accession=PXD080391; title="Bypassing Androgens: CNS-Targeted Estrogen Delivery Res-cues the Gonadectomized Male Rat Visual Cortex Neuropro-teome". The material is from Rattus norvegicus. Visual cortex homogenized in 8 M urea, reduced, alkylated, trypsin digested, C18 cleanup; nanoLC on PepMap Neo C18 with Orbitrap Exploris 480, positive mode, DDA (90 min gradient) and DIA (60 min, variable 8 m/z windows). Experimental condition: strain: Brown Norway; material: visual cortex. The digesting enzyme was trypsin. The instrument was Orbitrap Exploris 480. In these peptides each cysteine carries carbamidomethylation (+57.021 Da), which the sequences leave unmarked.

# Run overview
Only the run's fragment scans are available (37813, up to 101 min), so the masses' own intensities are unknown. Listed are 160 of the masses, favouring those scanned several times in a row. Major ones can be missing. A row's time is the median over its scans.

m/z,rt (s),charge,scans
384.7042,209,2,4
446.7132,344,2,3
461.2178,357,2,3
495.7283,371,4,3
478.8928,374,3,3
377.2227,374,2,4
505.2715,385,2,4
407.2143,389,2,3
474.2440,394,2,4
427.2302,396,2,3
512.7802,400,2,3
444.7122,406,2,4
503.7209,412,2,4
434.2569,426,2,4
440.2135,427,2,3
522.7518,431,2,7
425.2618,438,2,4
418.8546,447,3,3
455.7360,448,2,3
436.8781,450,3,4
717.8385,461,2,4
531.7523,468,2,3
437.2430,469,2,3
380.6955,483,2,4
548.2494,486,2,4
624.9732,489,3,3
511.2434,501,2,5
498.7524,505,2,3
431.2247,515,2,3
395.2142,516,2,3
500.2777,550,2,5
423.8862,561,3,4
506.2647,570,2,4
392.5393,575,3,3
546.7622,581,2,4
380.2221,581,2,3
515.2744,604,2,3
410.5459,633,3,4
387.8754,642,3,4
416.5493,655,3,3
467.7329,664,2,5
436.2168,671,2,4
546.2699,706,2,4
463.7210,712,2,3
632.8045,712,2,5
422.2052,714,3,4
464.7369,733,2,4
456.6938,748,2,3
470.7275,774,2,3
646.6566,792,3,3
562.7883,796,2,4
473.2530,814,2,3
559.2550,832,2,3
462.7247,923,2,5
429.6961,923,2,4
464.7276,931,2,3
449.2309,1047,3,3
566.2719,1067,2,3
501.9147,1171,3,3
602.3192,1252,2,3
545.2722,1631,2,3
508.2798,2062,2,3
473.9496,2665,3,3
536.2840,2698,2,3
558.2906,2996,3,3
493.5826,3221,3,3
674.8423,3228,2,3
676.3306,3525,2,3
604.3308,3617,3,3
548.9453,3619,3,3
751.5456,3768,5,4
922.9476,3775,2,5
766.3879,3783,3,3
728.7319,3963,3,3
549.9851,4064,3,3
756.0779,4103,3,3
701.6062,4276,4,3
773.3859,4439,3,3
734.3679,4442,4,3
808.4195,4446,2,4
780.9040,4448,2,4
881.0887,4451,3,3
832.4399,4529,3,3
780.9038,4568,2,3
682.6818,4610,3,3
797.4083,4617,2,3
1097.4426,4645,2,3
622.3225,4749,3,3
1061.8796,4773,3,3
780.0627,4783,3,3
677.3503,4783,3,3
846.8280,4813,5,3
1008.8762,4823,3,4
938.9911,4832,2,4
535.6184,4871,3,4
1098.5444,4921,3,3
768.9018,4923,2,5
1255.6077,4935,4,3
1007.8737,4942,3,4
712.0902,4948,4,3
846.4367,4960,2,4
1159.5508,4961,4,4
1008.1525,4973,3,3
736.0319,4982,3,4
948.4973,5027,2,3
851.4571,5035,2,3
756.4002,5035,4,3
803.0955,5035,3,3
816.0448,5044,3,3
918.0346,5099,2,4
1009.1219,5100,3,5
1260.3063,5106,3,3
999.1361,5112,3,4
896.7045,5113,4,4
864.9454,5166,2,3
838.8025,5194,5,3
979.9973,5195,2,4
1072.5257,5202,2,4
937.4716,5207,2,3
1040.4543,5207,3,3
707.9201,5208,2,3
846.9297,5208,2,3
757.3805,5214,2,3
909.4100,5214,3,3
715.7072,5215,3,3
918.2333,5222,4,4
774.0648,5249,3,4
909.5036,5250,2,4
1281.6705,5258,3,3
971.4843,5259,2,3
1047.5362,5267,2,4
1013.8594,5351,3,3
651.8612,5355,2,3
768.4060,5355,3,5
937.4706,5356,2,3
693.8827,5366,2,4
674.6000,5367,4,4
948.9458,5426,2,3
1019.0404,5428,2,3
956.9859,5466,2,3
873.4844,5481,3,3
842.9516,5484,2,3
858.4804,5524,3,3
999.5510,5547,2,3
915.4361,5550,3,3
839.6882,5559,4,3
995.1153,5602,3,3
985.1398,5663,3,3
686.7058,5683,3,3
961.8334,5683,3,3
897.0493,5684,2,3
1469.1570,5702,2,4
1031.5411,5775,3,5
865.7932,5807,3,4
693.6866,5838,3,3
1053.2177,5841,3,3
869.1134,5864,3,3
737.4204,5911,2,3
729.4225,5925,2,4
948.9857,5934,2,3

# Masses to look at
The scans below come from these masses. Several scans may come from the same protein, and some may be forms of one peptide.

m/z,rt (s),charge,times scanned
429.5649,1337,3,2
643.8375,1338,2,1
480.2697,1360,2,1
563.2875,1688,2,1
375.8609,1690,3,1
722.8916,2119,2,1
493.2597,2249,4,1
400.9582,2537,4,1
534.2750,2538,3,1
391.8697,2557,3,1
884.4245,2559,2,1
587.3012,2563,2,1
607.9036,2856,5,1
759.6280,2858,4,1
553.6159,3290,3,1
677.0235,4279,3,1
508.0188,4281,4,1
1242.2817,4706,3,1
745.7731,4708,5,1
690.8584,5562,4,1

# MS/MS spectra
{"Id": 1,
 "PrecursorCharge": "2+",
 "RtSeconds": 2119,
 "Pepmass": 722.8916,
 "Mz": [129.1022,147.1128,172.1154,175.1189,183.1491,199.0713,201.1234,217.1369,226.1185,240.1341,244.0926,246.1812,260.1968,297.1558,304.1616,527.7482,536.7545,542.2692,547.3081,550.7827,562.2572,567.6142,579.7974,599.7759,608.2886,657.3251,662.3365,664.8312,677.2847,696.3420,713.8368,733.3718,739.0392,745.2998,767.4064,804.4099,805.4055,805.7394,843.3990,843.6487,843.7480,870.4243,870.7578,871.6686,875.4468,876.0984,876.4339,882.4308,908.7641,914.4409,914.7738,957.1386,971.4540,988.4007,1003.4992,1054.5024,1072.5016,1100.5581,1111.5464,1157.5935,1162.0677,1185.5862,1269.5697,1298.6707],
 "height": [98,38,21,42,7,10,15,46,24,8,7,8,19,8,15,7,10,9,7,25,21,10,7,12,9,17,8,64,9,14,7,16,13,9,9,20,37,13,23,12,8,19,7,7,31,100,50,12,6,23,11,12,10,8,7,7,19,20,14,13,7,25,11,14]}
ID: NSQLERENTLLK (85%)
Fragment ions: 129.1022 y_1-H2O; 147.1128 y_1; 1185.5862 b_10; 260.1968 y_2; 1072.5016 b_9; 1298.6707 b_11; 1157.5935 a_10; 971.4540 b_8; 536.7545 b_9^2; 527.7482 b_9-H2O^2

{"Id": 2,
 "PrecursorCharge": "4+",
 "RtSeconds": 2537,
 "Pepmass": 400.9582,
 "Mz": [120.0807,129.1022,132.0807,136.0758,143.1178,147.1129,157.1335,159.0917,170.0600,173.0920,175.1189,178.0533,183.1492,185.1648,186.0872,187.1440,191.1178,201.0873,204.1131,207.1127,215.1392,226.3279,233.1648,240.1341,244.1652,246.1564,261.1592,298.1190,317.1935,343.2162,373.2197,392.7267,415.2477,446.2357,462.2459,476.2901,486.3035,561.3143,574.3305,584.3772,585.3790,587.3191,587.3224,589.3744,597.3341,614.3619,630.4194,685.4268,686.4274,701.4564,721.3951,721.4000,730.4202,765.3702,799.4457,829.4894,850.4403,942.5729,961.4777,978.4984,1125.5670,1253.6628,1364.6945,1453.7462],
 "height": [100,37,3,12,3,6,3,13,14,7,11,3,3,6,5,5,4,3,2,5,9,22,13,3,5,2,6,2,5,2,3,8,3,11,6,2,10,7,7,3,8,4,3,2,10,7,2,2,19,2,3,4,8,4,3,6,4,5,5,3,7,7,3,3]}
ID: FAEKFQEFKEAAR (99%)
Fragment ions: 120.0807 imm(F); 175.1189 y_1; 446.2357 y_4; 1125.5670 y_9; 574.3305 y_5; 1253.6628 y_10; 317.1935 y_3; 961.4777 y_8-NH3; 191.1178 a_2; 850.4403 y_7; 721.4000 y_6; 978.4984 y_8; 1364.6945 y_11-H2O; 1453.7462 y_12; 246.1564 y_2

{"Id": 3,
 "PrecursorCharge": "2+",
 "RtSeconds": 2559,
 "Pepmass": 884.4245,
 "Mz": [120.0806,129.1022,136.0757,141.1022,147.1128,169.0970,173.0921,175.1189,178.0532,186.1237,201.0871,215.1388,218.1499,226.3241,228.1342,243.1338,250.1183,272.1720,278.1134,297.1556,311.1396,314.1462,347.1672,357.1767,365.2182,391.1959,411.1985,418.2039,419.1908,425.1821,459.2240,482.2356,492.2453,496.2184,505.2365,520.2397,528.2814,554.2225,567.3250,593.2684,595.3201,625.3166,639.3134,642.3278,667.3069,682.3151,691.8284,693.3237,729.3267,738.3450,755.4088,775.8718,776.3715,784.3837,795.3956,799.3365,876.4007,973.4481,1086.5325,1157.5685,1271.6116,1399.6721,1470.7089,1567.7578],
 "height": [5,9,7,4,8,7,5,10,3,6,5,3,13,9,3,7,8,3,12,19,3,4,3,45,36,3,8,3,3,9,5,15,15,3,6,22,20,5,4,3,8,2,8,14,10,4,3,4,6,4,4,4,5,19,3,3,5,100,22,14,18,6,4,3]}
ID: AEPAQNALPFSHSAGDR (99%)
Fragment ions: 973.4481 y_9; 1086.5325 y_10; 297.1556 internal PAQ; 784.3837 y_15^2; 1271.6116 y_12; 482.2356 internal PAQNA; 1157.5685 y_11; 175.1189 y_1; 667.3069 b_13-NH3^2; 411.1985 internal PAQN; 595.3201 internal PAQNAL; 169.0970 internal PA; 729.3267 y_7; 505.2365 y_5; 1399.6721 y_13; 776.3715 y_15-NH3^2 M+1; 201.0871 b_2; 120.0806 imm(F); 173.0921 a_2; 876.4007 y_8; 141.1022 internal PA-CO; 775.8718 y_15-NH3^2; 314.1462 internal AQN; 1470.7089 y_14; 682.3151 b_7; 593.2684 b_6-H2O; 1567.7578 y_15; 691.8284 y_13-NH3^2; 418.2039 y_4; 795.3956 b_8; 347.1672 y_3

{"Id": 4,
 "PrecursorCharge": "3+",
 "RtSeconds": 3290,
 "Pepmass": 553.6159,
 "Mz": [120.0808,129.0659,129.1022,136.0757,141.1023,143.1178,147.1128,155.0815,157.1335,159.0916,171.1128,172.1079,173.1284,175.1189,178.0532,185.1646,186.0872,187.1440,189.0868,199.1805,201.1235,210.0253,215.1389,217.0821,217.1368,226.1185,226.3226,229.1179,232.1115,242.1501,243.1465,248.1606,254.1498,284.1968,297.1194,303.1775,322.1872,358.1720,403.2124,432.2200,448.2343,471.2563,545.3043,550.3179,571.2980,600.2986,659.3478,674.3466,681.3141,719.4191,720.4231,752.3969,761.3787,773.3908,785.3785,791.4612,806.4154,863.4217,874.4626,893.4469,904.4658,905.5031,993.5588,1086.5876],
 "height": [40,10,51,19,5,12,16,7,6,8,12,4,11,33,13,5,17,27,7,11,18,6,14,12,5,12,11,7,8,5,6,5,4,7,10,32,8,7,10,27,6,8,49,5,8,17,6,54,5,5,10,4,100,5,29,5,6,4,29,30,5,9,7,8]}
ID: NKDLEGQLSELEQR (99%)
Fragment ions: 761.3787 y_6; 674.3466 y_5; 545.3043 y_4; 175.1189 y_1; 303.1775 y_2; 874.4626 y_7; 785.3785 b_7; 432.2200 y_3; 201.1235 internal LS; 600.2986 b_5; 186.0872 internal GQ; 217.0821 internal SE; 226.1185 b_2-NH3; 173.1284 internal LS-CO; 471.2563 b_4; 229.1179 internal DL; 358.1720 b_3; 189.0868 internal SE-CO; 243.1465 b_2; 242.1501 internal QL

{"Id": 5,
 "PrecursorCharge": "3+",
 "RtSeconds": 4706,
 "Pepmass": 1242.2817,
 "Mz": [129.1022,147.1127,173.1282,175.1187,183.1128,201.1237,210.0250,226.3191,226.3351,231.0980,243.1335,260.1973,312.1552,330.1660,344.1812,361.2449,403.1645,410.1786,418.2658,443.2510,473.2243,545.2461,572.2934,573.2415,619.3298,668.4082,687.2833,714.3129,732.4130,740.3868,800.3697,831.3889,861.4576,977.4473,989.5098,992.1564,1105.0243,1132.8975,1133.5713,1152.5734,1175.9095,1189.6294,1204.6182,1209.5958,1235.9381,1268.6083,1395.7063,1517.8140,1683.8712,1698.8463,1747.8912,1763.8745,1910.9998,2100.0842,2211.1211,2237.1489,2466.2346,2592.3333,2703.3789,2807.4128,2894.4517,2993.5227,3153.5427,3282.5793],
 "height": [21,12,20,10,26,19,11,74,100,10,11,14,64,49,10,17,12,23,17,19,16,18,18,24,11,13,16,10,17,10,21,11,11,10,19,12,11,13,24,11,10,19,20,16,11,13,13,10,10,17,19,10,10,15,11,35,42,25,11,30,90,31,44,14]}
ID: VTELECVSSQANAVHSHKTELSQTVQELEETLK (99%)
Fragment ions: 2894.4517 y_26; 312.1552 b_3-H2O; 330.1660 b_3; 3153.5427 y_28; 2237.1489 y_19; 2993.5227 y_27; 2807.4128 y_25; 183.1128 b_2-H2O; 2592.3333 y_23; 129.1022 y_1-H2O; 173.1282 a_2; 989.5098 y_8; 201.1237 b_2; 1189.6294 y_10; 1747.8912 y_15; 443.2510 b_4; 572.2934 b_5; 361.2449 y_3; 732.4130 y_6; 473.2243 internal TELE; 2100.0842 y_18; 260.1973 y_2; 3282.5793 y_29; 1268.6083 b_23^2; 1395.7063 y_25-NH3^2; 403.1645 internal LEC; 147.1127 y_1; 861.4576 y_7; 831.3889 b_7; 619.3298 y_5; 243.1335 internal EL; 2703.3789 y_24-NH3; 231.0980 internal TE; 344.1812 internal TEL; 714.3129 b_6-H2O; 1517.8140 y_13

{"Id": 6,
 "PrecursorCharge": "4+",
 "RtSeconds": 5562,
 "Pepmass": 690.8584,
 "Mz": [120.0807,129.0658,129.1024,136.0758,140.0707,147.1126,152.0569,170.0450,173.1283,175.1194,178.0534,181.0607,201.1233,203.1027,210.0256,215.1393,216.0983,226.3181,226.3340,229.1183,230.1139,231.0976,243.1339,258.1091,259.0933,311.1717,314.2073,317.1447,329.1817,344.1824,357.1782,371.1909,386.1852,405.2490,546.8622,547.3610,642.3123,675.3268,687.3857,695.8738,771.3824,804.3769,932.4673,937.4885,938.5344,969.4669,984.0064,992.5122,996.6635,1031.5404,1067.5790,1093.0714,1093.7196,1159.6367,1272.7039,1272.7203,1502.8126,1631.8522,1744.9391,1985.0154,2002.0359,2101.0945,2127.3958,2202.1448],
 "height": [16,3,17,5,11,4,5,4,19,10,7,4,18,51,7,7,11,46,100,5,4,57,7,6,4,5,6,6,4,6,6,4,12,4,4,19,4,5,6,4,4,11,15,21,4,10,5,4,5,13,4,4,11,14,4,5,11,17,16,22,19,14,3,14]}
ID: TELSQTVQELEETLKVKEEEIER (99%)
Fragment ions: 231.0976 b_2; 203.1027 a_2; 1985.0154 y_16-NH3; 937.4885 y_15^2; 173.1283 internal LS-CO; 2002.0359 y_16; 201.1233 internal LS; 1631.8522 y_13; 1744.9391 y_14; 932.4673 y_7; 2202.1448 y_18; 2101.0945 y_17; 1159.6367 y_9; 1031.5404 y_8; 1502.8126 y_12; 216.0983 internal SQ; 804.3769 y_6; 175.1194 y_1; 215.1393 internal TL; 243.1339 internal EL; 344.1824 b_3; 317.1447 internal SQT; 687.3857 y_11^2; 258.1091 internal QE; 357.1782 internal VQE; 1272.7203 y_10; 675.3268 y_5; 311.1717 internal LSQ-H2O; 1093.0714 y_18-NH3^2; 371.1909 internal QEL; 259.0933 internal EE; 230.1139 internal QT; 992.5122 y_16-H2O^2; 329.1817 internal LSQ; 642.3123 b_6-H2O

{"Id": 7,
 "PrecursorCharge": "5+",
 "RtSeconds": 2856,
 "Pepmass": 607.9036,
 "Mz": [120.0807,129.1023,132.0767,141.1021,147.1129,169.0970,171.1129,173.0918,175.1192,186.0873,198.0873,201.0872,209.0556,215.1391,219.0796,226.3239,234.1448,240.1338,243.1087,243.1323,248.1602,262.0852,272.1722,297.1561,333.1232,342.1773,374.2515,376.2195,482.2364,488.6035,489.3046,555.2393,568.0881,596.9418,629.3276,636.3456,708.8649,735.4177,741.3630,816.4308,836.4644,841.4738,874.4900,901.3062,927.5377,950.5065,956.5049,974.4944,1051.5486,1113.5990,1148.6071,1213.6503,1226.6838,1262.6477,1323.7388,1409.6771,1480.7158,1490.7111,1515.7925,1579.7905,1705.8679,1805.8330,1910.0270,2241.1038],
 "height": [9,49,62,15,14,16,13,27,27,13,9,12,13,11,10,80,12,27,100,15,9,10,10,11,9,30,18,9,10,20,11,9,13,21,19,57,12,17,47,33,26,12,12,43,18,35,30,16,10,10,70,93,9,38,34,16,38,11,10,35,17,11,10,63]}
ID: AEPAQNALPFSHSAGDRTQGLSHASSAISK (60%)
Fragment ions: 2241.1038 y_22; 129.1023 y_1-H2O; 173.0918 a_2; 1409.6771 y_28-NH3^2; 147.1129 y_1; 234.1448 y_2; 201.0872 b_2; 120.0807 imm(F)
Probable co-eluting peptide: NQVAM[Oxidation]NPTNTVFDAKR/3 at m/z 607.97, with 175.1192 y_1; 243.1087 b_2; 342.1773 b_3; 374.2515 y_3; 636.3456 y_5; 735.4177 y_6; 836.4644 y_7; 950.5065 y_8; 1051.5486 y_9; 1148.6071 y_10; 1262.6477 y_11; 1480.7158 y_13; 1579.7905 y_14

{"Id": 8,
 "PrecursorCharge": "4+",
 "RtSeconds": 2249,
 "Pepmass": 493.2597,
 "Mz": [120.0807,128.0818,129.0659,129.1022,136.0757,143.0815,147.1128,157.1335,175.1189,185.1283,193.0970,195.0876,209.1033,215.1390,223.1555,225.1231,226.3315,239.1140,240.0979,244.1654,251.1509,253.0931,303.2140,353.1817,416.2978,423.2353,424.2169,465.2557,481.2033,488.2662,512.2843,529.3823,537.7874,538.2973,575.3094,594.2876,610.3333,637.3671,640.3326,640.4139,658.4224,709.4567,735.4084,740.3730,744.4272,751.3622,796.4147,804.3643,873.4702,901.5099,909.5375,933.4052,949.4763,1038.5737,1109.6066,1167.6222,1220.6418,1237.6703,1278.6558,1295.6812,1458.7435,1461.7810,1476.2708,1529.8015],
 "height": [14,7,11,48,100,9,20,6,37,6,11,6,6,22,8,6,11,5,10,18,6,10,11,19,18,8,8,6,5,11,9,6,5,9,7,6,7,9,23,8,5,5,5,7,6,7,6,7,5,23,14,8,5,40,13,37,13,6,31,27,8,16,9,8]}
ID: QQLAAYQEEAERLHKR (99%)
Fragment ions: 136.0757 imm(Y); 1038.5737 y_8; 175.1189 y_1; 1167.6222 y_9; 1278.6558 y_10-NH3; 1295.6812 y_10; 353.1817 b_3-NH3; 909.5375 y_7; 303.2140 y_2; 240.0979 b_2-NH3; 512.2843 b_5; 143.0815 internal AA; 1458.7435 y_11; 424.2169 b_4-NH3; 423.2353 b_4-H2O; 223.1555 internal LH-CO; 575.3094 y_9-H2O^2; 157.1335 internal LA-CO; 185.1283 internal LA; 251.1509 internal LH; 709.4567 y_5; 239.1140 b_2-H2O
Probable co-eluting peptide: ELQAHGADELLKR/3 at m/z 493.93, with 416.2978 y_3; 529.3823 y_4; 658.4224 y_5; 901.5099 y_8; 1109.6066 y_10; 1237.6703 y_11

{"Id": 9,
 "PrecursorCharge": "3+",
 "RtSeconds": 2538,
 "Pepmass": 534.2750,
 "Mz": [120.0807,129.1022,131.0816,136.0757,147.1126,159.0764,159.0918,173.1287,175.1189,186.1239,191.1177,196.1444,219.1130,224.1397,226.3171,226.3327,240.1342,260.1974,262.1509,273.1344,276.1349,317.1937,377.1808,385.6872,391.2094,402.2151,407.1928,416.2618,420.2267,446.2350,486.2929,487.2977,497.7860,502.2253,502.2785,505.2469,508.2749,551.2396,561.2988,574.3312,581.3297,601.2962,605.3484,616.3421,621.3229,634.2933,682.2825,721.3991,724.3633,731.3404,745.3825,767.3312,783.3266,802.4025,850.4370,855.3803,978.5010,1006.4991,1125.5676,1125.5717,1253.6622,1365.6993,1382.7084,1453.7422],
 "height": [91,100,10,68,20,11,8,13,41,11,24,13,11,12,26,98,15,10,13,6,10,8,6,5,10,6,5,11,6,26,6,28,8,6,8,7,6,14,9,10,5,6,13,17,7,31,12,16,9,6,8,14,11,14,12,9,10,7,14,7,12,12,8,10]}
The same neutral mass as scan 2, at another charge and at about the same time. The peaks in common include that scan's y_4, y_5, y_6, y_7, y_8, y_9, y_10 and y_12.
ID: FAEKFQEFKEAAR (99%)
Fragment ions: 120.0807 imm(F); 175.1189 y_1; 446.2350 y_4; 191.1177 a_2; 721.3991 y_6; 1125.5676 y_9; 1253.6622 y_10; 850.4370 y_7; 219.1130 b_2; 574.3312 y_5; 1453.7422 y_12; 978.5010 y_8; 317.1937 y_3; 1382.7084 y_11; 505.2469 b_8-H2O^2

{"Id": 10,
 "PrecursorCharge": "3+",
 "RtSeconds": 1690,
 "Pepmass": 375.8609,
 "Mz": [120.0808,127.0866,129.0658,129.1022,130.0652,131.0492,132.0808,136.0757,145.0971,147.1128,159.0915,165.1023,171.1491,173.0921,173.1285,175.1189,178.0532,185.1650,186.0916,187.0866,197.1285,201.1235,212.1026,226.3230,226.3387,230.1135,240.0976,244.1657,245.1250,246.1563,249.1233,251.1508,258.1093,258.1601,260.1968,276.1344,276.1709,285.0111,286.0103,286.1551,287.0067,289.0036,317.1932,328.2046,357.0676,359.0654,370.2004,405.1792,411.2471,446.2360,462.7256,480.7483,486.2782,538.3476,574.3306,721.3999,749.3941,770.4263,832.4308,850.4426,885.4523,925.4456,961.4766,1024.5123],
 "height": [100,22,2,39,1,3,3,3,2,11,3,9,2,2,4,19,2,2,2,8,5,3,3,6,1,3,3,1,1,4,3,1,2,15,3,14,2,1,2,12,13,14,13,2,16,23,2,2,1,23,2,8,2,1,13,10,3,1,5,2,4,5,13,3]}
Against scan 9, this peptide measures about 475.24 Da lighter. The peaks in common include scan 9's y_1, y_3, y_4, y_5, y_6 and y_7.
ID: FQEFKEAAR (99%)
Fragment ions: 120.0808 imm(F); 446.2360 y_4; 175.1189 y_1; 276.1344 b_2; 961.4766 y_8-NH3; 317.1932 y_3; 574.3306 y_5; 721.3999 y_6; 480.7483 y_8-H2O^2; 832.4308 y_7-H2O; 246.1563 y_2; 240.0976 internal QE-H2O; 230.1135 internal QE-CO; 276.1709 internal FK; 258.1093 internal QE; 850.4426 y_7; 405.1792 b_3

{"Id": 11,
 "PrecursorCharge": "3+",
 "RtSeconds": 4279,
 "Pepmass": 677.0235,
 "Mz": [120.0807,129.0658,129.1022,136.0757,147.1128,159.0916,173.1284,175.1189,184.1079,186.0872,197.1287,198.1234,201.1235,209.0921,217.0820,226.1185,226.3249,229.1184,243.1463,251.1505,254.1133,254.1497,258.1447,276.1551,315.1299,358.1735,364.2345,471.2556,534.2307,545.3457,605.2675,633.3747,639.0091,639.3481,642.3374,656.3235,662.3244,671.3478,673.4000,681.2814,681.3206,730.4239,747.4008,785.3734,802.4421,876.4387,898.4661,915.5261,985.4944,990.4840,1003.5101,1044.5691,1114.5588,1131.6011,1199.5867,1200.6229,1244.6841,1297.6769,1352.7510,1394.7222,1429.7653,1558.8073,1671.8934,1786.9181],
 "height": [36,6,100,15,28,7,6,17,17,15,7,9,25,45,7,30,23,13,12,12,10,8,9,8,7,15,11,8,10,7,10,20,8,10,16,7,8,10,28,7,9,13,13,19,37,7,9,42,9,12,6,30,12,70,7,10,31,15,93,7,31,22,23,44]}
Against scan 4, the neutral mass is about 370.22 Da heavier. The peaks in common include that scan's b_2, b_3, b_4 and b_7. Shifted by that mass: that scan's y_1 to 545.3457 (y_4 here), y_2 to 673.4000 (y_5 here), y_3 to 802.4421 (y_6 here), y_4 to 915.5261 (y_7 here), y_5 to 1044.5691 (y_8 here).
ID: NKDLEGQLSELEQRLEK (99%)
Fragment ions: 129.1022 y_1-H2O; 1131.6011 y_9; 1786.9181 y_15; 915.5261 y_7; 802.4421 y_6; 1244.6841 y_10; 1429.7653 y_12; 1044.5691 y_8; 226.1185 b_2-NH3; 673.4000 y_5; 147.1128 y_1; 201.1235 internal LS; 1671.8934 y_14; 1558.8073 y_13; 785.3734 b_7; 358.1735 b_3; 186.0872 internal GQ; 229.1184 internal DL; 243.1463 b_2; 671.3478 p-NH3^3; 639.3481 y_16^3 M+1; 985.4944 b_9; 258.1447 y_2-H2O; 898.4661 b_8; 471.2556 b_4; 276.1551 y_2; 639.0091 y_16^3; 217.0820 internal SE; 545.3457 y_4; 315.1299 internal EGQ; 173.1284 internal LS-CO
Probable co-eluting peptide: LHLPTAPPPLNEGESLVSR/3 at m/z 676.37, with 175.1189 y_1; 251.1505 b_2; 364.2345 b_3; 633.3747 b_6; 730.4239 b_7; 747.4008 y_7; 876.4387 y_8; 990.4840 y_9; 1200.6229 y_11; 1297.6769 y_12; 1394.7222 y_13

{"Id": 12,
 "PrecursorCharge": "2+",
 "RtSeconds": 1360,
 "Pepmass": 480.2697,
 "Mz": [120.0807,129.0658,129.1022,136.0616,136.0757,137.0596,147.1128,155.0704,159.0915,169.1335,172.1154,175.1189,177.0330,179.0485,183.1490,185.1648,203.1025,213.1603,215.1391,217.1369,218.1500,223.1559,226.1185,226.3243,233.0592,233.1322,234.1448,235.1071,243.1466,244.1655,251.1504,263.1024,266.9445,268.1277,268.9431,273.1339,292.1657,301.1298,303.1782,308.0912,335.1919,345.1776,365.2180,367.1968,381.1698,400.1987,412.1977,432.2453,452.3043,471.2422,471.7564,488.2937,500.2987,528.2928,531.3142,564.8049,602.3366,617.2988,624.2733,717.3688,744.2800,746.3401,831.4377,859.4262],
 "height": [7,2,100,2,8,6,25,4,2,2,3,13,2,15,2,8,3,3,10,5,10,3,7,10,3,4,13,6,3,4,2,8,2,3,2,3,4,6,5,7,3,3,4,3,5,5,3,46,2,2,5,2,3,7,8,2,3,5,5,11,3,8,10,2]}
ID: KNWVPTSK (99%)
Fragment ions: 129.1022 y_1-H2O; 432.2453 y_4; 147.1128 y_1; 234.1448 y_2; 831.4377 y_7; 531.3142 y_5; 226.1185 b_2-NH3; 528.2928 b_4; 400.1987 internal NWV; 471.7564 p-NH3^2; 335.1919 y_3; 500.2987 a_4; 412.1977 b_3-NH3; 243.1466 b_2; 159.0915 imm(W)

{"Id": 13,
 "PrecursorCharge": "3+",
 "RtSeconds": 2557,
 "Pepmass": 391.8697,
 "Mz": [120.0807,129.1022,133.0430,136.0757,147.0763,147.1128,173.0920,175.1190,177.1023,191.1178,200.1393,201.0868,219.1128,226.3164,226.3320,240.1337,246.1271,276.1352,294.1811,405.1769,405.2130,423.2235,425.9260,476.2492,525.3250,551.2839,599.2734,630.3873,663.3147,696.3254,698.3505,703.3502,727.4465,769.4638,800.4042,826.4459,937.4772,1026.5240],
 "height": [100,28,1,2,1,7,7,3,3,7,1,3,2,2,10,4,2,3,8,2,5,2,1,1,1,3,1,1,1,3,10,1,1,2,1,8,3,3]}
Compared with scan 9, the neutral mass is about 427.22 Da lighter. Recurring here: scan 9's b_2. Shifted by that mass: that scan's y_5 to 147.1128 (y_1 here), y_6 to 294.1811 (y_2 here), y_7 to 423.2235 (y_3 here), y_8 to 551.2839 (y_4 here), y_9 to 698.3505 (y_5 here).
ID: FAEKFQEFK (99%)
Fragment ions: 120.0807 imm(F); 129.1022 y_1-H2O; 698.3505 y_5; 826.4459 y_6; 294.1811 y_2; 147.1128 y_1; 173.0920 internal AE-CO; 191.1178 a_2; 405.2130 y_3-H2O; 1026.5240 y_8; 937.4772 y_7-H2O; 551.2839 y_4; 276.1352 internal FQ; 201.0868 internal AE; 405.1769 internal FQE; 423.2235 y_3; 219.1128 b_2; 476.2492 b_4

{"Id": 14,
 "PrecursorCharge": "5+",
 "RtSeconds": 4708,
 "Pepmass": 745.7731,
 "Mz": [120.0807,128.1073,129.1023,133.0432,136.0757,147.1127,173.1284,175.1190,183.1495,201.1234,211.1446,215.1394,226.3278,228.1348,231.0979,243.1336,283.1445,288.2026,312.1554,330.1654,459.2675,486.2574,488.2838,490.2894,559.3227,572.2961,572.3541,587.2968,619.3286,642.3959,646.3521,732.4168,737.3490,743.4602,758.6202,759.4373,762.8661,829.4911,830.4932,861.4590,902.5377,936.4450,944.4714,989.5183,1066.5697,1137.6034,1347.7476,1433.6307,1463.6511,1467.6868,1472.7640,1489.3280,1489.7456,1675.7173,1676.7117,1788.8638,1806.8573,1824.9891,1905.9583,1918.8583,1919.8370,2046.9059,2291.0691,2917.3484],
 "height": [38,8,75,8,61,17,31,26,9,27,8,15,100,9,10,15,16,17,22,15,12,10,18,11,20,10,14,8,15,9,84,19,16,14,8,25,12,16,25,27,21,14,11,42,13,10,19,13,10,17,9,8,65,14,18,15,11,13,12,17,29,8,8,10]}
The same neutral mass as scan 5, in a different charge state and at about the same time. Recurring here: scan 5's b_2, b_3, b_5, y_1, y_5, y_6, y_7 and y_8.
ID: VTELECVSSQANAVHSHKTELSQTVQELEETLK (90%)
Fragment ions: 129.1023 y_1-H2O; 989.5183 y_8; 173.1284 a_2; 201.1234 b_2; 861.4590 y_7; 312.1554 b_3-H2O; 732.4168 y_6; 147.1127 y_1; 619.3286 y_5; 330.1654 b_3; 490.2894 y_4; 486.2574 y_8-H2O^2; 572.2961 b_5; 133.0432 imm(C(cam))
Probable co-eluting peptide: AAPLAGFGYGLPISR/2 at m/z 745.41, with 175.1190 y_1; 642.3959 y_6; 1066.5697 y_10; 1137.6034 y_11; 1347.7476 y_13

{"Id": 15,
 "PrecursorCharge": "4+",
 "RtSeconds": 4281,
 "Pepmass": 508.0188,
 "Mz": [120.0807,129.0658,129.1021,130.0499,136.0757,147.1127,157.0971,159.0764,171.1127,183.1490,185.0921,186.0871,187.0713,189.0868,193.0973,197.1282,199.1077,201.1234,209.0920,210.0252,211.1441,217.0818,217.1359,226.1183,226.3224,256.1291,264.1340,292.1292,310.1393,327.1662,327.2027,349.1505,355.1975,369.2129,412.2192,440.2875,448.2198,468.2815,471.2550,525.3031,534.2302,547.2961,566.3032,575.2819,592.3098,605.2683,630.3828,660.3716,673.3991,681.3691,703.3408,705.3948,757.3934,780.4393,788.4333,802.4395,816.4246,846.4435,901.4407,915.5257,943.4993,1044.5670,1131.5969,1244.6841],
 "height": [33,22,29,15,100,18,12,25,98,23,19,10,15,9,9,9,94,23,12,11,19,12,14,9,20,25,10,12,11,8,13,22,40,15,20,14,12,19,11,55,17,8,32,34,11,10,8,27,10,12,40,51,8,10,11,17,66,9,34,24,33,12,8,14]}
The same neutral mass as scan 11, at another charge and at about the same time. The peaks in common include scan 11's b_4, y_1, y_5, y_6, y_7, y_8, y_9 and y_10.
ID: NKDLEGQLSELEQRLEK (90%)
Fragment ions: 566.3032 y_9^2; 129.1021 y_1-H2O; 915.5257 y_7; 147.1127 y_1; 802.4395 y_6; 1244.6841 y_10; 1044.5670 y_8; 471.2550 b_4; 673.3991 y_5; 226.1183 b_2-NH3; 1131.5969 y_9

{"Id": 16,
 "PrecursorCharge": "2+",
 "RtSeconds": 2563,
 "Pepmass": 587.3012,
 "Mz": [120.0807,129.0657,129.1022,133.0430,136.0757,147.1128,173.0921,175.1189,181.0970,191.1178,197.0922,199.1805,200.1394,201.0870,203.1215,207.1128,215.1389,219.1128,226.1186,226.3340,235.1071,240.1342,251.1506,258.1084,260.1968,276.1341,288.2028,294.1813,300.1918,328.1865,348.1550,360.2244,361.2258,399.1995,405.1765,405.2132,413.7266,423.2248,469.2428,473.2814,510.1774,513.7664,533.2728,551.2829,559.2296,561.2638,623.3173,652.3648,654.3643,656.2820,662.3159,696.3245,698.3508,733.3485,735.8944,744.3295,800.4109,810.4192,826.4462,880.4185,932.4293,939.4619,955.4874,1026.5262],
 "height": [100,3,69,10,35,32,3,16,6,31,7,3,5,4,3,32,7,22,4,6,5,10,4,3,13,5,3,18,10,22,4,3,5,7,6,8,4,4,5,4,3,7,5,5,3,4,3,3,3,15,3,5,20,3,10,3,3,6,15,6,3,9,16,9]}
The same neutral mass as scan 13, in a different charge state and at about the same time. Recurring here: scan 13's b_2, y_1, y_2, y_3, y_4, y_5, y_6 and y_8.
ID: FAEKFQEFK (99%)
Fragment ions: 120.0807 imm(F); 129.1022 y_1-H2O; 147.1128 y_1; 191.1178 a_2; 219.1128 b_2; 698.3508 y_5; 294.1813 y_2; 955.4874 y_7; 826.4462 y_6; 1026.5262 y_8; 405.2132 y_3-H2O; 513.7664 y_8^2; 405.1765 internal FQE; 880.4185 b_7; 276.1341 internal FQ; 469.2428 y_7-H2O^2; 533.2728 y_4-H2O; 551.2829 y_4; 201.0870 internal AE; 348.1550 b_3; 413.7266 y_6^2; 423.2248 y_3; 173.0921 internal AE-CO; 623.3173 b_5; 258.1084 internal QE

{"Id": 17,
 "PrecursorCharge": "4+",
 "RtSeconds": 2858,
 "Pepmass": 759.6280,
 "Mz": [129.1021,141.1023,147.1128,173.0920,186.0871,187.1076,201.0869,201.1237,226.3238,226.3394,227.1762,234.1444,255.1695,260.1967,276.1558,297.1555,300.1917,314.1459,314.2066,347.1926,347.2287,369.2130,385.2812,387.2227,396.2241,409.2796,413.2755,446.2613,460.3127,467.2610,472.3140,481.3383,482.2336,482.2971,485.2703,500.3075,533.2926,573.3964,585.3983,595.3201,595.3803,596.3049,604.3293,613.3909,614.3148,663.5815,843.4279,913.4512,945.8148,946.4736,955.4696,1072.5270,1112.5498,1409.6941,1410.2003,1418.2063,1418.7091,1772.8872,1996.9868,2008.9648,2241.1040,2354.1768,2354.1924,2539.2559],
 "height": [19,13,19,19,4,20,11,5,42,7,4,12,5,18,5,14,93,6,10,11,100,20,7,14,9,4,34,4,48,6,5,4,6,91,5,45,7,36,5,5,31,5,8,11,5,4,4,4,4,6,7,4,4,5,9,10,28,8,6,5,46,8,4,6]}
Relative to scan 3, this peptide measures about 1267.65 Da heavier. Shared peaks include that scan's b_2. Shifted by that mass: that scan's y_5 to 1772.8872 (y_18 here), y_7 to 1996.9868 (y_20 here), y_9 to 2241.1040 (y_22 here), y_10 to 2354.1924 (y_23 here), y_12 to 2539.2559 (y_25 here).
ID: AEPAQNALPFSHSAGDRTQGLSHASSAISK (90%)
Fragment ions: 347.2287 y_3; 2241.1040 y_22; 1418.7091 y_28^2 M+1; 129.1021 y_1-H2O; 173.0920 a_2; 147.1128 y_1; 297.1555 internal PAQ; 234.1444 y_2; 201.0869 b_2; 1418.2063 y_28^2; 1410.2003 y_28-NH3^2 M+1; 396.2241 internal NALP; 1772.8872 y_18; 955.4696 y_19^2; 482.2336 internal PAQNA; 2539.2559 y_25; 314.1459 internal AQN; 1996.9868 y_20; 946.4736 y_19-H2O^2; 201.1237 y_4-NH3^2; 595.3201 internal PAQNAL; 1409.6941 y_28-NH3^2; 843.4279 y_17^2; 945.8148 y_28^3; 1072.5270 y_21^2; 1112.5498 y_22-NH3^2; 913.4512 y_27^3; 2354.1924 y_23

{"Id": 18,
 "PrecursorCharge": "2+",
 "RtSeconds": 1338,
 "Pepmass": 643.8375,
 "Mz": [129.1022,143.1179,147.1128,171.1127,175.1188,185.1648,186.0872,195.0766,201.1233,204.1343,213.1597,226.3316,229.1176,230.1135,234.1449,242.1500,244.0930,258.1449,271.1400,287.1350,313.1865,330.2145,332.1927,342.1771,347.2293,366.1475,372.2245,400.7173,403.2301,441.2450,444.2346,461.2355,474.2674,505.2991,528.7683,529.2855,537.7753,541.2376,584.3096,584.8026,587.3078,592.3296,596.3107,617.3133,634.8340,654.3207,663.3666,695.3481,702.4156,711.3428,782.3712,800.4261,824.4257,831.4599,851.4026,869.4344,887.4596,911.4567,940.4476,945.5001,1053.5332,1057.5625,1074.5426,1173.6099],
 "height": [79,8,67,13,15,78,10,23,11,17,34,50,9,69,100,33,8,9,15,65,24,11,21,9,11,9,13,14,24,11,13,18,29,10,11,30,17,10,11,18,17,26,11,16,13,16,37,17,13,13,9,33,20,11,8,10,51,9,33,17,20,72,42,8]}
Relative to scan 17, this peptide measures about 1748.82 Da lighter. The peaks in common include scan 17's y_1, y_2 and y_3.
ID: TQGLSHASSAISK (99%)
Fragment ions: 234.1449 y_2; 129.1022 y_1-H2O; 1057.5625 y_11; 230.1135 b_2; 147.1128 y_1; 287.1350 b_3; 887.4596 y_9; 663.3666 y_7; 800.4261 y_8; 940.4476 b_10; 529.2855 y_11^2; 592.3296 y_6; 1053.5332 b_11; 584.8026 y_12-NH3^2; 695.3481 b_7; 400.7173 y_8^2; 444.2346 y_9^2; 171.1127 internal GL; 634.8340 p-H2O^2; 347.2293 y_3; 584.3096 y_12-H2O^2; 201.1233 internal LS; 186.0872 internal QG; 505.2991 y_5; 258.1449 internal GLS; 851.4026 b_9-H2O; 143.1179 internal GL-CO
Probable co-eluting peptide: IVENEKINAEK/2 at m/z 643.85, with 213.1597 b_2; 461.2355 y_4; 702.4156 y_6; 831.4599 y_7; 945.5001 y_8; 1074.5426 y_9; 1173.6099 y_10

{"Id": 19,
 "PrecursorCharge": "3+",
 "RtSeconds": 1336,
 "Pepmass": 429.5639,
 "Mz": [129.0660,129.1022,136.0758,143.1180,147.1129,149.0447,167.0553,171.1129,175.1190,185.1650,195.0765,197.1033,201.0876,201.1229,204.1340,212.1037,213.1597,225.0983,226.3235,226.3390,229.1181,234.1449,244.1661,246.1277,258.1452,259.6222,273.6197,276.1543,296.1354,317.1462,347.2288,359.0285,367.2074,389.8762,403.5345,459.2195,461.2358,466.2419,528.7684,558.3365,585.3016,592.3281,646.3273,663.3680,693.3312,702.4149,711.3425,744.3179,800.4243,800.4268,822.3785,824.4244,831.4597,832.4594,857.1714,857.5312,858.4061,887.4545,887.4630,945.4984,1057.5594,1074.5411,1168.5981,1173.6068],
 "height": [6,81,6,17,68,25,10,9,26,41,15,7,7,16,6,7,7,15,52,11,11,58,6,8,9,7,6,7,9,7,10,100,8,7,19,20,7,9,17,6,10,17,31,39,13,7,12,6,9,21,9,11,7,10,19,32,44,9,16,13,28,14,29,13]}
The same neutral mass as scan 18, in a different charge state and at about the same time. Shared peaks include scan 18's y_1, y_2, y_3, y_6, y_7, y_8, y_9 and y_11.
ID: TQGLSHASSAISK (90%)
Fragment ions: 129.1022 y_1-H2O; 147.1129 y_1; 234.1449 y_2; 663.3680 y_7; 1168.5981 y_12-NH3; 1057.5594 y_11; 800.4268 y_8; 592.3281 y_6; 201.1229 y_4-NH3^2; 347.2288 y_3; 258.1452 internal GLS; 887.4545 y_9; 296.1354 internal SHA; 317.1462 internal ASSA; 212.1037 b_2-H2O

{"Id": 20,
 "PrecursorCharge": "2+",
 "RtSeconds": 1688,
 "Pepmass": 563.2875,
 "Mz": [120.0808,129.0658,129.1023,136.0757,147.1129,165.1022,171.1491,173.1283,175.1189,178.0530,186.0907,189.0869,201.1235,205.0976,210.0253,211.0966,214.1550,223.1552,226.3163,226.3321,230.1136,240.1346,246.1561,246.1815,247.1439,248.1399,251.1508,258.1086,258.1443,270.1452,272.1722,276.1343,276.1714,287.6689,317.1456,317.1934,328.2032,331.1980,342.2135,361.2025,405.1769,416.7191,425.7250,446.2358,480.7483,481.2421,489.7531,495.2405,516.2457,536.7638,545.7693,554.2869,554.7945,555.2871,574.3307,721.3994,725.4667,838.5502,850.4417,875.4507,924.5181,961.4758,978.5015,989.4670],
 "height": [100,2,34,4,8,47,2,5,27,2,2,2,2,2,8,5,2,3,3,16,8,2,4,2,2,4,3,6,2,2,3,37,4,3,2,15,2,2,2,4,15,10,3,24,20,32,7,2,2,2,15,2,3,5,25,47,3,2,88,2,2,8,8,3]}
Same neutral mass as scan 10, at another charge and at about the same time. Recurring here: that scan's b_3, y_1, y_2, y_3, y_4, y_5, y_6 and y_7.
ID: FQEFKEAAR (99%)
Fragment ions: 120.0808 imm(F); 850.4417 y_7; 721.3994 y_6; 276.1343 b_2; 481.2421 y_8-NH3^2; 175.1189 y_1; 574.3307 y_5; 446.2358 y_4; 480.7483 y_8-H2O^2; 317.1934 y_3; 405.1769 b_3; 416.7191 y_7-H2O^2; 961.4758 y_8-NH3; 978.5015 y_8; 230.1136 internal QE-CO; 489.7531 y_8^2; 258.1086 internal QE; 246.1561 y_2; 361.2025 y_6^2; 276.1714 internal FK; 248.1399 a_2; 425.7250 y_7^2; 287.6689 y_5^2; 240.1346 internal KE-H2O; 258.1443 internal KE; 554.2869 p-H2O^2

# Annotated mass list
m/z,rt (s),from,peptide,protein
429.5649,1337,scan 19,TQGLSHASSAISK,Homer1
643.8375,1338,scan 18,TQGLSHASSAISK,Homer1
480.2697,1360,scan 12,KNWVPTSK,Homer1
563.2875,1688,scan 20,FQEFKEAAR,Homer1
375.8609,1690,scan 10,FQEFKEAAR,Homer1
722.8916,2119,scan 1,NSQLERENTLLK,Tsc22d3
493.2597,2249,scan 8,QQLAAYQEEAERLHKR,Homer1
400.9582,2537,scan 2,FAEKFQEFKEAAR,Homer1
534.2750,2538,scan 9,FAEKFQEFKEAAR,Homer1
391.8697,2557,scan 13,FAEKFQEFK,Homer1
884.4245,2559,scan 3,AEPAQNALPFSHSAGDR,Homer1
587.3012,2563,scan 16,FAEKFQEFK,Homer1
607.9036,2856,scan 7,AEPAQNALPFSHSAGDRTQGLSHASSAISK (uncertain),"Homer1, if the peptide is right"
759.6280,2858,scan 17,AEPAQNALPFSHSAGDRTQGLSHASSAISK,Homer1
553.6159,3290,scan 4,NKDLEGQLSELEQR,Homer1
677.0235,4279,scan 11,NKDLEGQLSELEQRLEK,Homer1
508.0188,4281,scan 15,NKDLEGQLSELEQRLEK,Homer1
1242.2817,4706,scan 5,VTELECVSSQANAVHSHKTELSQTVQELEETLK,Homer1
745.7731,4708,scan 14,VTELECVSSQANAVHSHKTELSQTVQELEETLK,Homer1
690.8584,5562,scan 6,TELSQTVQELEETLKVKEEEIER,Homer1

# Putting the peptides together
- Scans 2, 3, 4, 5, 6, 8, 9, 10, 11, 12, 13, 14, 15, 16, 17, 18, 19 and 20: 12 peptides of Homer protein homolog 1 (Homer1, Q9Z214). These scans cover residues 22-29, 99-111, 164-193, 225-281 and 310-326 of its 366 residues. Scan 7 may belong here too.